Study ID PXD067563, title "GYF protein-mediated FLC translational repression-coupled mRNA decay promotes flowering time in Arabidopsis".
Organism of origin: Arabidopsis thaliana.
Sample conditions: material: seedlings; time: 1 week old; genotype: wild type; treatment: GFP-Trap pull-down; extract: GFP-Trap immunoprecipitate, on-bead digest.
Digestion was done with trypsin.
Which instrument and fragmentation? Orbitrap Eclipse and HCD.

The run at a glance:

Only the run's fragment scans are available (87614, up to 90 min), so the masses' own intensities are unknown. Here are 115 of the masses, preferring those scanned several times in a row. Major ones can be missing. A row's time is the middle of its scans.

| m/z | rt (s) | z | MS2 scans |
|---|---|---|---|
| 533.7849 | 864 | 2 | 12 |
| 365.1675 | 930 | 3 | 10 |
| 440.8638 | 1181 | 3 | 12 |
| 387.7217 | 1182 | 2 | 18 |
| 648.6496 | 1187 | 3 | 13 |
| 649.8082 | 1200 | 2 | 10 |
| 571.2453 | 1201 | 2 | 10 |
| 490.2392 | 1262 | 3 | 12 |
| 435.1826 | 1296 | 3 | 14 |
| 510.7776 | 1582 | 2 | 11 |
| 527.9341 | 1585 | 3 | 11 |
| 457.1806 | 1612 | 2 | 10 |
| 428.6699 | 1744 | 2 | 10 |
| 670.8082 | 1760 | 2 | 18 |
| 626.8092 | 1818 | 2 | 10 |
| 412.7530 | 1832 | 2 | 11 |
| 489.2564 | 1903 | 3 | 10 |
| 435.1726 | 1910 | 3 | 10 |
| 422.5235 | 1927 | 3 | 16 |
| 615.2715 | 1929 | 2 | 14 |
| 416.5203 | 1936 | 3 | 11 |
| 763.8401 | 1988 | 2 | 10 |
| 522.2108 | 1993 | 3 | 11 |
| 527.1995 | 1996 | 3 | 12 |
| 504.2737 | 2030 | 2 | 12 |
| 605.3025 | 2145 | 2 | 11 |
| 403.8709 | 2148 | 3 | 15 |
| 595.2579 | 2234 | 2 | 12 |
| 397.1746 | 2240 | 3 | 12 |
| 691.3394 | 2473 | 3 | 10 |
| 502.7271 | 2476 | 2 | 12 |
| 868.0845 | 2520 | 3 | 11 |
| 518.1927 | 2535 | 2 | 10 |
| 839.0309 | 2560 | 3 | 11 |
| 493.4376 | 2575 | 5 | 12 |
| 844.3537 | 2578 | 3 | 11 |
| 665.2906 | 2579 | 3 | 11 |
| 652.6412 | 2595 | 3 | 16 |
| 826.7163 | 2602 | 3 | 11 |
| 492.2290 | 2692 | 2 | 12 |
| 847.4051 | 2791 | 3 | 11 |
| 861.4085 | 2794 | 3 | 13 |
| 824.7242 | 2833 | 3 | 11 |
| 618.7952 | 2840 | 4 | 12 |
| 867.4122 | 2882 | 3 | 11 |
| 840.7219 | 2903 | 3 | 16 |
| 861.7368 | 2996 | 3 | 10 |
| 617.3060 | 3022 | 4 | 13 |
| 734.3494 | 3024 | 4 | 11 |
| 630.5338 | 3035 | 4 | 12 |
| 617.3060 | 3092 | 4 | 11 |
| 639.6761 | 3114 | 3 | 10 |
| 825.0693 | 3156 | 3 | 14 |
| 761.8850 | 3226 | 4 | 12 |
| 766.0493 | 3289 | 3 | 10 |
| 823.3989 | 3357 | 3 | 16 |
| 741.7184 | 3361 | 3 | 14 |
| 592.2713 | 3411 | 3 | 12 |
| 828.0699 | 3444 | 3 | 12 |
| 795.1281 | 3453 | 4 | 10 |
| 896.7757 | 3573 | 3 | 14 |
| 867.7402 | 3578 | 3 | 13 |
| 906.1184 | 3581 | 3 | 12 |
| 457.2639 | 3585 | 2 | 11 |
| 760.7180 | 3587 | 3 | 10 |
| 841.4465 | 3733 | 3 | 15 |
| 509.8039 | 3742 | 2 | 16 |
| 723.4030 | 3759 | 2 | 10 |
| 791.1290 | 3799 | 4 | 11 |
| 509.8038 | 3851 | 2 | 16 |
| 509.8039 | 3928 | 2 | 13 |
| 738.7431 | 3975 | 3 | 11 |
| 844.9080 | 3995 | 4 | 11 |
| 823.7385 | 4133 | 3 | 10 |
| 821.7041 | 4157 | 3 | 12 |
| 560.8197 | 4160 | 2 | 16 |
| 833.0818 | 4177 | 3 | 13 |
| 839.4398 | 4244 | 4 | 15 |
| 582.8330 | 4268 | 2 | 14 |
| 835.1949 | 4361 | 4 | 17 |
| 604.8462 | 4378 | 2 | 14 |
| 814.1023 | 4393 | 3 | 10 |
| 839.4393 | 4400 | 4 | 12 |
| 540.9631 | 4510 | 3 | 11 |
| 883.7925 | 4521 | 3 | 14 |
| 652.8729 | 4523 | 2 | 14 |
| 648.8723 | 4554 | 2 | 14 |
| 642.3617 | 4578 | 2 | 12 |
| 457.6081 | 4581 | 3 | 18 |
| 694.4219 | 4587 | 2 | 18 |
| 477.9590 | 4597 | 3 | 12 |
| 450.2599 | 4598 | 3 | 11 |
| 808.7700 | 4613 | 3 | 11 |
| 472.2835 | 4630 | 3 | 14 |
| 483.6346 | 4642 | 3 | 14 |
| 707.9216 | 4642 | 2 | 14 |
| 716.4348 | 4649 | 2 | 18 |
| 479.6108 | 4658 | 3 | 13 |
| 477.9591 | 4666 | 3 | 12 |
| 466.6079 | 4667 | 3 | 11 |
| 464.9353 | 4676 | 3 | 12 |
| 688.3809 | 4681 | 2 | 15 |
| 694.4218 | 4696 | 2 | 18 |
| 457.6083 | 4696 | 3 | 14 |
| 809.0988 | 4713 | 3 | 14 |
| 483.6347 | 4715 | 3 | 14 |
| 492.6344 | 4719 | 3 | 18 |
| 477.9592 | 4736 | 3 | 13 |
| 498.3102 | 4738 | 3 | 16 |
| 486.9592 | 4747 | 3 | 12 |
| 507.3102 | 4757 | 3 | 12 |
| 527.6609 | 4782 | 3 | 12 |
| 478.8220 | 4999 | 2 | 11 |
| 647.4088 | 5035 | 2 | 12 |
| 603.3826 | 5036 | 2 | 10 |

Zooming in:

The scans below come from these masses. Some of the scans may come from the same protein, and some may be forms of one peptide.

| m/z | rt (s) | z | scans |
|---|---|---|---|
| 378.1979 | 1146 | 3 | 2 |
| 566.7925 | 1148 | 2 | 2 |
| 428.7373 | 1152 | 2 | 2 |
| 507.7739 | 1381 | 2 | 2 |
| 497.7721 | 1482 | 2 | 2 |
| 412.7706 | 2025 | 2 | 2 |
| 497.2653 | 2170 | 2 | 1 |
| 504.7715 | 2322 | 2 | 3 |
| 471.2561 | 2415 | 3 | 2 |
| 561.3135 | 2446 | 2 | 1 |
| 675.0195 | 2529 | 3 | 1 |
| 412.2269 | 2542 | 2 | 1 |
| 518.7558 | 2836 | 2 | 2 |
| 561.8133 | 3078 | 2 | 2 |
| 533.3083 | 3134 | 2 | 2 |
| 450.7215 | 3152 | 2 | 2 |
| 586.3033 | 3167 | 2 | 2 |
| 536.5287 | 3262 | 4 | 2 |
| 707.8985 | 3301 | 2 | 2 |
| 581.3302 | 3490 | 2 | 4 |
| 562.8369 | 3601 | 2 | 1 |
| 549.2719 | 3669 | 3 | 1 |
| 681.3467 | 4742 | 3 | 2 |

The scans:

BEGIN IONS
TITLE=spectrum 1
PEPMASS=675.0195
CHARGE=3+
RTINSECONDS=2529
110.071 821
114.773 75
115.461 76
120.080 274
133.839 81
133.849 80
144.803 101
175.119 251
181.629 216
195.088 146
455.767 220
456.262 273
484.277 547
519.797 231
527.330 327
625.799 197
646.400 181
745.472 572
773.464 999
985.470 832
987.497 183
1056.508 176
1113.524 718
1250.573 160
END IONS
Peptide call: RGTIVFVHGAPTQSFSYR (90%)
Protein: hypothetical protein (At1g52510, A0A178W824)
Marked peaks: 110.071 (immonium H), 120.080 (immonium F), 175.119 (y1), 195.088 (internal-HG), 455.767 (b8^2), 484.277 (b9^2), 519.797 (b10^2), 527.330 (b5), 625.799 (y11^2), 745.472 (a7), 773.464 (b7), 985.470 (y8), 1056.508 (y9), 1113.524 (y10), 1250.573 (y11)

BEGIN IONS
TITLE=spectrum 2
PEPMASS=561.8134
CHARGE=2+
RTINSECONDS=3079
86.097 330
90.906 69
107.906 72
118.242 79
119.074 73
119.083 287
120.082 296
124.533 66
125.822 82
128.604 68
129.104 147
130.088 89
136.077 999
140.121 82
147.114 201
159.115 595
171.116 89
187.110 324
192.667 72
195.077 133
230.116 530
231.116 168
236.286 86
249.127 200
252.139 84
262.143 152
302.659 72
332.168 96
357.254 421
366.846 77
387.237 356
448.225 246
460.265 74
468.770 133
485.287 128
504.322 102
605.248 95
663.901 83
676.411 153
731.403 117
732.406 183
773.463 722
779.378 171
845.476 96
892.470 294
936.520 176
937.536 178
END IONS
Peptide call: SVYPTAFPLK (99%)
Protein: Glyoxylate/succinic semialdehyde reductase 2, chloroplastic (GLYR2, F4I907)
Marked peaks: 86.097 (immonium L/I), 120.082 (immonium F), 129.104 (y1-H2O), 130.088 (y1-NH3), 136.077 (immonium Y), 147.114 (y1), 159.115 (a2), 187.110 (b2), 332.168 (b3-H2O), 357.254 (y3), 387.237 (y7^2), 468.770 (y8^2), 504.322 (y4), 676.411 (y6), 773.463 (y7)

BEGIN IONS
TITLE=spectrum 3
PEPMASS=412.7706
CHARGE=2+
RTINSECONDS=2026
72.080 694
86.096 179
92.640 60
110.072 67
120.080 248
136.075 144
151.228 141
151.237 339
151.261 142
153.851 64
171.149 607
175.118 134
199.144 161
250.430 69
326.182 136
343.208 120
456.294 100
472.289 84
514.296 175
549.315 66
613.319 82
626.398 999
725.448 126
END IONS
Peptide call: VVGIIPAR (98%)
Protein: 3-deoxy-manno-octulosonate cytidylyltransferase, mitochondrial (KDSB, Q9C920)
Marked peaks: 72.080 (immonium V), 86.096 (immonium L/I), 171.149 (a2), 175.118 (y1), 199.144 (b2), 326.182 (y3-NH3), 343.208 (y3), 456.294 (y4), 626.398 (y6)

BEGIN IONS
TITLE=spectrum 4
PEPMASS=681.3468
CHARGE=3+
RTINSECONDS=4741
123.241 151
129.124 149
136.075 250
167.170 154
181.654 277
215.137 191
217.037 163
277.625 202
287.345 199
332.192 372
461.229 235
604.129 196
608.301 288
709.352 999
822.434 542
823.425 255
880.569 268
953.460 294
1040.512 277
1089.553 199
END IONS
Peptide call: VGLAGLYQEASMLTFEGQK (90%)
Protein: Nuclear transport factor 2B (NTF2B, Q9C7F5)
Marked peaks: 136.075 (immonium Y), 215.137 (internal-LT), 332.192 (y3), 461.229 (y4), 608.301 (y5), 709.352 (y6), 822.434 (y7), 953.460 (y8), 1040.512 (y9), 1089.553 (b11)

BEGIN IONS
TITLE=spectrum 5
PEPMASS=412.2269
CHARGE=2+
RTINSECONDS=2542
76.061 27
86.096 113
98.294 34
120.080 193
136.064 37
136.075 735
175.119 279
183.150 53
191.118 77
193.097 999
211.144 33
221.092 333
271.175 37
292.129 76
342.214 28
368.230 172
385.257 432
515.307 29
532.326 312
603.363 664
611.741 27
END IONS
Peptide call: GYAFPLR (99%)
Protein: Soluble inorganic pyrophosphatase 2 (PPA2, P21216)
Marked peaks: 86.096 (immonium L/I), 120.080 (immonium F), 136.075 (immonium Y), 175.119 (y1), 183.150 (internal-PL-CO), 193.097 (a2), 211.144 (internal-PL), 221.092 (b2), 271.175 (y2-NH3), 292.129 (b3), 368.230 (y3-NH3), 385.257 (y3), 532.326 (y4), 603.363 (y5)

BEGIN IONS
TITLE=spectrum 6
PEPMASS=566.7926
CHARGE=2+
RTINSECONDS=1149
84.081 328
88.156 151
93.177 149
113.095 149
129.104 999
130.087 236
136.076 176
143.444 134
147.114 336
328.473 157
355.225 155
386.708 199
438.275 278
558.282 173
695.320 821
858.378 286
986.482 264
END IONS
Peptide call: RFFEDYKK (90%)
Protein: Soluble inorganic pyrophosphatase 2 (PPA2, P21216) (or a close relative)
Marked peaks: 84.081 (immonium K-NH3), 129.104 (y1-H2O), 130.087 (y1-NH3), 136.076 (immonium Y), 147.114 (y1), 438.275 (y3), 558.282 (precursor-NH3^2), 695.320 (b5), 858.378 (b6), 986.482 (b7)

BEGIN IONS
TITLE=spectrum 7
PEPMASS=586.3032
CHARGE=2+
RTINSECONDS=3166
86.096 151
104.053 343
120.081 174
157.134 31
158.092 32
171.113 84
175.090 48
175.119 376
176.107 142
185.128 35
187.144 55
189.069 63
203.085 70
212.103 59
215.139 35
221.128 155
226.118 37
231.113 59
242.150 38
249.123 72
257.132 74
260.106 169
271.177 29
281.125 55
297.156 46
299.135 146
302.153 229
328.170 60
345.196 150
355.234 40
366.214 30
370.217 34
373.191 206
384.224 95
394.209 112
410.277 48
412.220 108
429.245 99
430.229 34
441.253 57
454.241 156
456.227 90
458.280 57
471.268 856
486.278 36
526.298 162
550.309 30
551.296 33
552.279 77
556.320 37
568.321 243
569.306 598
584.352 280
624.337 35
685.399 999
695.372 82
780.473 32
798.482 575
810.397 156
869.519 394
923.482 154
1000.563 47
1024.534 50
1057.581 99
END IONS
Peptide call: FTLDASNYIK (90%)
Protein: Acireductone dioxygenase 4 (ARD4, Q8H185)
Marked peaks: 86.096 (immonium L/I), 120.081 (immonium F), 221.128 (a2), 231.113 (b2-H2O), 249.123 (b2), 624.337 (y5), 695.372 (y6), 810.397 (y7), 923.482 (y8), 1024.534 (y9)
Probably co-isolated: LGMALTIPQAR (2+, m/z 585.84): 171.113 (b2), 175.119 (y1), 302.153 (b3), 373.191 (b4), 471.268 (y4), 486.278 (b5), 584.352 (y5), 685.399 (y6), 798.482 (y7), 869.519 (y8), 1000.563 (y9), 1057.581 (y10)

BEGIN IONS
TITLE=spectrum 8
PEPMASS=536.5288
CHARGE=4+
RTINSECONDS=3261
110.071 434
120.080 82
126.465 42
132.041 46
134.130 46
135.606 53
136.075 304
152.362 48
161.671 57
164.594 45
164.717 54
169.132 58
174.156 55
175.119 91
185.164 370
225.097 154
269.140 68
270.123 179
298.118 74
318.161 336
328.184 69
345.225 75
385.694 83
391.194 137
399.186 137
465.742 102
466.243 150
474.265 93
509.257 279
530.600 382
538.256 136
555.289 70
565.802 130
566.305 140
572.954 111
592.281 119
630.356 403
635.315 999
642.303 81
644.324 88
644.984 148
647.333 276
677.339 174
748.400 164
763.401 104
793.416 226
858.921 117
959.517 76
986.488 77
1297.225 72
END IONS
Peptide call: LVDVHEVHDLTHLPFSER (99%)
Protein: Acetolactate synthase small subunit 1, chloroplastic (AHASS1, Q93YZ7)
Marked peaks: 110.071 (immonium H), 120.080 (immonium F), 175.119 (y1), 185.164 (a2), 318.161 (y5^2), 328.184 (b3), 391.194 (y3), 538.256 (y4), 572.954 (y14^3), 635.315 (y5), 644.324 (y16^3), 677.339 (y17^3), 748.400 (y6), 858.921 (y14^2), 986.488 (y8)
Probably co-isolated: QWYLSHYGVELGR (3+, m/z 536.60): 345.225 (y3), 474.265 (y4), 630.356 (y6), 793.416 (y7)

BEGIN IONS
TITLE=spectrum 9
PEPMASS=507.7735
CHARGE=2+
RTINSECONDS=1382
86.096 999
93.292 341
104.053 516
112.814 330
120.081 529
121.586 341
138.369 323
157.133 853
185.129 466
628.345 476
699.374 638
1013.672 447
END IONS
Peptide call: ALMAGLSSHK (90%)
Protein: T10O24.12 (Q9XIK2)
Marked peaks: 86.096 (immonium L/I), 104.053 (immonium M), 157.133 (a2), 185.129 (b2), 628.345 (y6), 699.374 (y7)

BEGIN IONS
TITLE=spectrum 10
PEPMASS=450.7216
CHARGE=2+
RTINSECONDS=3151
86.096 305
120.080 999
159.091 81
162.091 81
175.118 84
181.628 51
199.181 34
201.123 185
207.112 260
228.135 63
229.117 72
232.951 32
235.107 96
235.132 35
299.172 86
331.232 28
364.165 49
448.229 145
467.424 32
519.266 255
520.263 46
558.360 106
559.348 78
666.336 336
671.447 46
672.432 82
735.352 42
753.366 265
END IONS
Peptide call: FSFAWSR (99%)
Protein: Myrosinase 2 (TGG2, Q9C5C2)
Marked peaks: 120.080 (immonium F), 159.091 (immonium W), 175.118 (y1), 207.112 (a2), 235.107 (b2), 364.165 (b3-H2O), 448.229 (y3), 519.266 (y4), 666.336 (y5), 735.352 (y6-H2O), 753.366 (y6)

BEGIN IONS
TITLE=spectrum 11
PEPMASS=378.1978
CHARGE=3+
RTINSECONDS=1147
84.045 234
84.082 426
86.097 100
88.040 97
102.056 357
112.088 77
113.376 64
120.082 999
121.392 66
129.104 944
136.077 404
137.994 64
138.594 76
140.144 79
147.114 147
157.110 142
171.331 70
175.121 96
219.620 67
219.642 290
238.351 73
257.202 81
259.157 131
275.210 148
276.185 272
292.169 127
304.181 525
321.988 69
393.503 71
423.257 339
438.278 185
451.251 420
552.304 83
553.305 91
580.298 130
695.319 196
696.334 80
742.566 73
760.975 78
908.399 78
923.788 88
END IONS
Same neutral mass as scan 6, at another charge and at about the same time. Recurring here: that scan's b5, y1 and y3.
Peptide call: RFFEDYKK (99%)
Protein: Soluble inorganic pyrophosphatase 2 (PPA2, P21216) (or a close relative)
Marked peaks: 84.045 (immonium E-H2O), 84.082 (immonium K-NH3), 88.040 (immonium D), 102.056 (immonium E), 112.088 (immonium R-NH3), 120.082 (immonium F), 129.104 (y1-H2O), 136.077 (immonium Y), 147.114 (y1), 219.642 (y3^2), 257.202 (y2-H2O), 275.210 (y2), 276.185 (a2), 292.169 (internal-YK), 304.181 (b2), 423.257 (a3), 438.278 (y3), 451.251 (b3), 552.304 (a4), 553.305 (y4), 580.298 (b4), 695.319 (b5)

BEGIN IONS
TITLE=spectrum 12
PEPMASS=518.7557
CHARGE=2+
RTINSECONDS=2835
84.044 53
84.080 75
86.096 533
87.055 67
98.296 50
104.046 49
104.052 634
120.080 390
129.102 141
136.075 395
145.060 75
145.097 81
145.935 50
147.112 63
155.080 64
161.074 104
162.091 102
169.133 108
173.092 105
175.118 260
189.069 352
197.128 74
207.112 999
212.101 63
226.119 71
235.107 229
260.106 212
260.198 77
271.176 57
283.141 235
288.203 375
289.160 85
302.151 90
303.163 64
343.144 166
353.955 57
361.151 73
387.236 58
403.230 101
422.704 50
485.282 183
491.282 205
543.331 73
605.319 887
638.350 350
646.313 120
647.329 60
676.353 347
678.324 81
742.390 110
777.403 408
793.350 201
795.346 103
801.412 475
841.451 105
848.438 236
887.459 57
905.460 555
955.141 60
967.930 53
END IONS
Peptide call: MGATAPFWR (99%)
Protein: Acetolactate synthase small subunit 1, chloroplastic (AHASS1, Q93YZ7)
Marked peaks: 104.052 (immonium M), 120.080 (immonium F), 145.097 (internal-AT-CO), 155.080 (internal-AT-H2O), 161.074 (a2), 173.092 (internal-AT), 175.118 (y1), 189.069 (b2), 260.106 (b3), 303.163 (y4^2), 343.144 (b4-H2O), 361.151 (b4), 605.319 (y4), 676.353 (y5), 777.403 (y6), 848.438 (y7), 887.459 (y8-H2O), 905.460 (y8)

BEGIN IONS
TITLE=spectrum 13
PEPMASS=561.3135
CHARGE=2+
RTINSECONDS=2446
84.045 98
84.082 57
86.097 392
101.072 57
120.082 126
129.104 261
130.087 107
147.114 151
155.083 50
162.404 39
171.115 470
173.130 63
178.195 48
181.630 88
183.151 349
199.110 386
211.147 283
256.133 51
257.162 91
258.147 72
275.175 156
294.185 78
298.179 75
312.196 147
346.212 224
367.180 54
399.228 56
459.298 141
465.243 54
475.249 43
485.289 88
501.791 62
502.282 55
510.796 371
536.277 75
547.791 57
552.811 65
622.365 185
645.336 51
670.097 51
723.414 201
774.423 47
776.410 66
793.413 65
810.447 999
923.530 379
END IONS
Peptide call: TPLSTYIAQK (50%); alternatively TPLSTYLAQK (50%)
The sequence fits with Ile and with Leu.
Protein: Pyruvate, phosphate dikinase regulatory protein 1, chloroplastic (RP1, O49562) (or a close relative)
Marked peaks (first sequence): 84.045 (immonium Q-NH3), 84.082 (immonium K-NH3), 86.097 (immonium L/I), 101.072 (immonium Q), 129.104 (y1-H2O), 130.087 (y1-NH3), 147.114 (y1), 171.115 (a2), 183.151 (internal-PL-CO), 199.110 (b2), 211.147 (internal-PL), 257.162 (y2-H2O), 258.147 (y2-NH3), 275.175 (y2), 294.185 (b3-H2O), 298.179 (internal-PLS), 312.196 (b3), 346.212 (y3), 399.228 (b4), 459.298 (y4), 465.243 (internal-LSTY), 501.791 (y9-H2O^2), 502.282 (y9-NH3^2), 510.796 (y9^2), 552.811 (precursor-NH3^2), 622.365 (y5), 645.336 (b6-H2O), 723.414 (y6), 793.413 (y7-NH3), 810.447 (y7), 923.530 (y8)

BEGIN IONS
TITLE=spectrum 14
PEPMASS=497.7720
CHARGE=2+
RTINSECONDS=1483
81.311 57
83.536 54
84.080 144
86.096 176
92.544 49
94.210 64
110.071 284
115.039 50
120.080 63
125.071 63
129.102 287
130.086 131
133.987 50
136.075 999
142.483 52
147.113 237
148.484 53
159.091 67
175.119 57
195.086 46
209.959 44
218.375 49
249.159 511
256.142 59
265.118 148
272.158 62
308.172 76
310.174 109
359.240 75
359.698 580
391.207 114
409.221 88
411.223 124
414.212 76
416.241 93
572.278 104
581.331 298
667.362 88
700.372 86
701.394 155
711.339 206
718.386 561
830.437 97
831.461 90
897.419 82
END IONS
Peptide call: YIHGLTYK (95%)
Protein: Acireductone dioxygenase 4 (ARD4, Q8H185)
Marked peaks: 84.080 (immonium K-NH3), 86.096 (immonium L/I), 110.071 (immonium H), 129.102 (y1-H2O), 130.086 (y1-NH3), 136.075 (immonium Y), 147.113 (y1), 195.086 (internal-HG), 249.159 (a2), 265.118 (internal-TY), 272.158 (internal-GLT), 308.172 (internal-IHG), 310.174 (y2), 359.698 (y6^2), 409.221 (internal-HGLT), 411.223 (y3), 414.212 (b3), 416.241 (y7^2), 581.331 (y5), 667.362 (b6-H2O), 700.372 (y6-H2O), 718.386 (y6), 831.461 (y7)

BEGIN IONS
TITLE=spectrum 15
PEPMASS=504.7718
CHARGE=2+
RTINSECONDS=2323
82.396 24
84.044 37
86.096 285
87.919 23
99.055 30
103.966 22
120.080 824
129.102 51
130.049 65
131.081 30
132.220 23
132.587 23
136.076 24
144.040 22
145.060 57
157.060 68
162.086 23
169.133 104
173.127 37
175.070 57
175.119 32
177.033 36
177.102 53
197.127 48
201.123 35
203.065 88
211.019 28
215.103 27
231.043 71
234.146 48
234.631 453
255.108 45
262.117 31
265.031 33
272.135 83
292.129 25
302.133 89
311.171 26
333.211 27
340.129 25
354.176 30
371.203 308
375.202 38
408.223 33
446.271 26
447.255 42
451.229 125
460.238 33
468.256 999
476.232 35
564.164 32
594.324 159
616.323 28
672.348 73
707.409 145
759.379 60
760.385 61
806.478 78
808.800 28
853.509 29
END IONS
Peptide call: SDVIFNVSK (99%)
Protein: 1-deoxy-D-xylulose-5-phosphate synthase, chloroplastic (DXS, Q38854)
Marked peaks: 86.096 (immonium L/I), 120.080 (immonium F), 129.102 (y1-H2O), 175.070 (a2), 203.065 (b2), 234.146 (y2), 302.133 (b3), 333.211 (y3), 375.202 (internal-IFN), 447.255 (y4), 594.324 (y5), 707.409 (y6), 806.478 (y7)

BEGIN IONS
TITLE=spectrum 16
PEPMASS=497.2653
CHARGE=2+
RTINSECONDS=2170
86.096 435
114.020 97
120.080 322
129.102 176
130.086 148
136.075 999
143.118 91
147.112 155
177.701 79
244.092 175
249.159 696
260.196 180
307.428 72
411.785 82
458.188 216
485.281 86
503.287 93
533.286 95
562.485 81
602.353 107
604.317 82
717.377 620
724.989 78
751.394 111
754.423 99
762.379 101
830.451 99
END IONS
Peptide call: YIDVQDIK (99%)
Protein: Phenylalanine--tRNA ligase alpha subunit, cytoplasmic (At4g39280, Q9T034)
Marked peaks: 86.096 (immonium L/I), 129.102 (y1-H2O), 130.086 (y1-NH3), 136.075 (immonium Y), 147.112 (y1), 244.092 (internal-QD), 249.159 (a2), 260.196 (y2), 458.188 (internal-DVQD), 485.281 (y4-H2O), 503.287 (y4), 602.353 (y5), 717.377 (y6), 830.451 (y7)

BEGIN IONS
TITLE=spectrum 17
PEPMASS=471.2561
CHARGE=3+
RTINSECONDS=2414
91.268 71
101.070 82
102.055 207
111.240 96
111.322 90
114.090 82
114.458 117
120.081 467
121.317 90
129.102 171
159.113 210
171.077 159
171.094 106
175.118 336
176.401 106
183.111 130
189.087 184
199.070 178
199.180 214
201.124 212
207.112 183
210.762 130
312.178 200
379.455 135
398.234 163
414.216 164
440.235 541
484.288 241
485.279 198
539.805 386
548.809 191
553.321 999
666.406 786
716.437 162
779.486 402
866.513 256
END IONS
Peptide call: ESVETSLLLQHR (99%)
Protein: Diphosphomevalonate decarboxylase MVD1, peroxisomal (MVD1, O23722) (or a close relative)
Marked peaks: 101.070 (immonium Q), 102.055 (a1), 175.118 (y1), 183.111 (internal-SL-H2O), 189.087 (a2), 199.070 (b2-H2O), 201.124 (internal-SL), 312.178 (y2), 440.235 (y3), 484.288 (y8^2), 539.805 (y9-H2O^2), 548.809 (y9^2), 553.321 (y4), 666.406 (y5), 779.486 (y6), 866.513 (y7)

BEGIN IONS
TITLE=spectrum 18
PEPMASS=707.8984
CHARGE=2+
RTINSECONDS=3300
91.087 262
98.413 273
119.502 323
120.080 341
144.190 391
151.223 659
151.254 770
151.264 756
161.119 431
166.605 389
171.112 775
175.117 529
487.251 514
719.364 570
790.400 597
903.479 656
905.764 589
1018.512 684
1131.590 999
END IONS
Peptide call: VALLDLGNNSISAK (90%)
Protein: T10O24.12 (Q9XIK2)
Marked peaks: 171.112 (b2), 790.400 (y8), 903.479 (y9), 1018.512 (y10), 1131.590 (y11)

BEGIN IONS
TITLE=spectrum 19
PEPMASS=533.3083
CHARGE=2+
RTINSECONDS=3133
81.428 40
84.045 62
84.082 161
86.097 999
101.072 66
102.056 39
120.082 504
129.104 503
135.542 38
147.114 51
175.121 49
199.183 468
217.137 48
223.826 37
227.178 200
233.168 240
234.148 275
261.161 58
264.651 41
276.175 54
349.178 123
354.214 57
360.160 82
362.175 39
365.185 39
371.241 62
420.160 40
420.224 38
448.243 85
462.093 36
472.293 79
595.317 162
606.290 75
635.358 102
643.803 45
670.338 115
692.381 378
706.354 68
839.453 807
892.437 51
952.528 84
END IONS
Peptide call: ILFGYTPVR (99%)
Protein: 187-kDa microtubule-associated protein AIR9 (AIR9, F4IIU4)
Marked peaks: 86.097 (immonium L/I), 120.082 (immonium F), 175.121 (y1), 199.183 (a2), 227.178 (b2), 233.168 (internal-LF-CO), 261.161 (internal-LF), 354.214 (y3-NH3), 362.175 (internal-YTP), 371.241 (y3), 420.224 (y7^2), 472.293 (y4), 635.358 (y5), 692.381 (y6), 839.453 (y7), 952.528 (y8)

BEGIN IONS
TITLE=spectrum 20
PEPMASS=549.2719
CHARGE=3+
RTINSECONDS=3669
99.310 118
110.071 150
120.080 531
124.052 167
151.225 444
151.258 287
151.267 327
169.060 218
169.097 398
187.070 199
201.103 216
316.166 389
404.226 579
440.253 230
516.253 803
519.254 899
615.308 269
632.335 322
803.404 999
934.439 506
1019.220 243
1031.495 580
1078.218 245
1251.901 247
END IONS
Peptide call: EGLPAFPMGNIDQTR (99%)
Protein: Ketol-acid reductoisomerase, chloroplastic (At3g58610, Q05758)
Marked peaks: 120.080 (immonium F), 169.060 (b2-H2O), 169.097 (internal-PA), 187.070 (b2), 316.166 (internal-PAF), 404.226 (y3), 516.253 (y9^2), 519.254 (y4), 615.308 (b6), 632.335 (y5), 803.404 (y7), 934.439 (y8), 1031.495 (y9)

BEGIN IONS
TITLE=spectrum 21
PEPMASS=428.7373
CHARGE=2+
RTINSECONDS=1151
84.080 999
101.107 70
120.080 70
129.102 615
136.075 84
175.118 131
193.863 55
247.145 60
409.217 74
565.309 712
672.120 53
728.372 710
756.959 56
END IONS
Peptide call: KYGVFSR (99%)
Protein: Tripeptidyl-peptidase 2 (TPP2, F4JVN6)
Marked peaks: 84.080 (immonium K-NH3), 101.107 (a1), 120.080 (immonium F), 136.075 (immonium Y), 175.118 (y1), 247.145 (internal-VF), 409.217 (y3), 565.309 (y5), 728.372 (y6)

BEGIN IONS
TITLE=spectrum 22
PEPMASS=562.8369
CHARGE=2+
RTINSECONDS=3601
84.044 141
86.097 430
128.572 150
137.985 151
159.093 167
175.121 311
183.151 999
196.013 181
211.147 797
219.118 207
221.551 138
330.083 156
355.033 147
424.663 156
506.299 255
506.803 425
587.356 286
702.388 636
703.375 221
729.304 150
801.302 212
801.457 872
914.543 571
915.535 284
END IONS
Peptide call: LPIVDVIAER (99%)
Protein: Probable protein arginine N-methyltransferase 3 (PRMT3, Q0WVD6)
Marked peaks: 84.044 (immonium E-H2O), 86.097 (immonium L/I), 175.121 (y1), 183.151 (a2), 211.147 (b2), 506.299 (y9^2), 587.356 (y5), 702.388 (y6), 801.457 (y7), 914.543 (y8)

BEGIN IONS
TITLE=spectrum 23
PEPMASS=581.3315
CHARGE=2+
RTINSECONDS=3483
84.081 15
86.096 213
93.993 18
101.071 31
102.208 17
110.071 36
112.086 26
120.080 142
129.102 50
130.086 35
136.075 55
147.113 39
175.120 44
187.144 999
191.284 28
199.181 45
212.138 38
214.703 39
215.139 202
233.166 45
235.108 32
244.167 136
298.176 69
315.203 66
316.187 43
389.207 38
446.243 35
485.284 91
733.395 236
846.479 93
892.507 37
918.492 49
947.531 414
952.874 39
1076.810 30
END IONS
Peptide call: TITLSSLMAPK (99%)
Protein: Ribonuclease TUDOR 2 (TSN2, Q9FLT0)
Marked peaks: 84.081 (immonium K-NH3), 86.096 (immonium L/I), 129.102 (y1-H2O), 130.086 (y1-NH3), 147.113 (y1), 187.144 (a2), 215.139 (b2), 244.167 (y2), 298.176 (b3-H2O), 315.203 (y3), 316.187 (b3), 446.243 (y4), 733.395 (y7), 846.479 (y8), 918.492 (b9), 947.531 (y9)

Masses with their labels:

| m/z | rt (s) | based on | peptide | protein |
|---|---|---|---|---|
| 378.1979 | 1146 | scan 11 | RFFEDYKK | PPA2 (or a close relative) |
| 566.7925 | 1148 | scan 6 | RFFEDYKK | PPA2 (or a close relative) |
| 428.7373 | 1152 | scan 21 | KYGVFSR | TPP2 |
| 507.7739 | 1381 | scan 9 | ALMAGLSSHK | T10O24.12 (Q9XIK2) |
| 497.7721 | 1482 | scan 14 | YIHGLTYK | ARD4 |
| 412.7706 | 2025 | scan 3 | VVGIIPAR | KDSB |
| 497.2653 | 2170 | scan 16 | YIDVQDIK | At4g39280 |
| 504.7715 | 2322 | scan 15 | SDVIFNVSK | DXS |
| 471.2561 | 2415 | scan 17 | ESVETSLLLQHR | MVD1 (or a close relative) |
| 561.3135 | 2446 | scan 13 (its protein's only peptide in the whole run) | TPLSTYIAQK (I or L uncertain) | RP1 (or a close relative) (rests on one peptide) |
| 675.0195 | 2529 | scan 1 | RGTIVFVHGAPTQSFSYR | hypothetical protein (A0A178W824) |
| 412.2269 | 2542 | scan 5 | GYAFPLR | PPA2 |
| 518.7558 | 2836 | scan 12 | MGATAPFWR | AHASS1 |
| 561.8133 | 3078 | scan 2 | SVYPTAFPLK | GLYR2 |
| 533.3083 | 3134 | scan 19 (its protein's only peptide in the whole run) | ILFGYTPVR | AIR9 (rests on one peptide) |
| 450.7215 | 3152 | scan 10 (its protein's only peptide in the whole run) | FSFAWSR | TGG2 (rests on one peptide) |
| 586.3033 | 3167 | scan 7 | FTLDASNYIK | ARD4 |
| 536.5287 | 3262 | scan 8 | LVDVHEVHDLTHLPFSER | AHASS1 |
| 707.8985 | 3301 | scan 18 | VALLDLGNNSISAK | T10O24.12 (Q9XIK2) |
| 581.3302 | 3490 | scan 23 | TITLSSLMAPK | TSN2 |
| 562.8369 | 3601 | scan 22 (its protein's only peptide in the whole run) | LPIVDVIAER | PRMT3 (rests on one peptide) |
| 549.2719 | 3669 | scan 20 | EGLPAFPMGNIDQTR | At3g58610 |
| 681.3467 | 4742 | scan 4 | VGLAGLYQEASMLTFEGQK | NTF2B |

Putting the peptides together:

- Scans 5, 6 and 11: 2 peptides of Soluble inorganic pyrophosphatase 2 (PPA2, P21216). These scans cover residues 12-18 and 173-180 of its 218 residues. 1 of the peptides could also come from a close relative.
- Scans 7 and 14: 2 peptides of Acireductone dioxygenase 4 (ARD4, Q8H185). These scans cover residues 136-145 and 172-179 of its 187 residues.
- Scans 8 and 12: 2 peptides of Acetolactate synthase small subunit 1, chloroplastic (AHASS1, Q93YZ7). These scans cover residues 241-249 and 384-401 of its 491 residues.
- Scans 9 and 18: 2 peptides of T10O24.12 (Q9XIK2). These scans cover residues 361-370 and 373-386 of its 681 residues.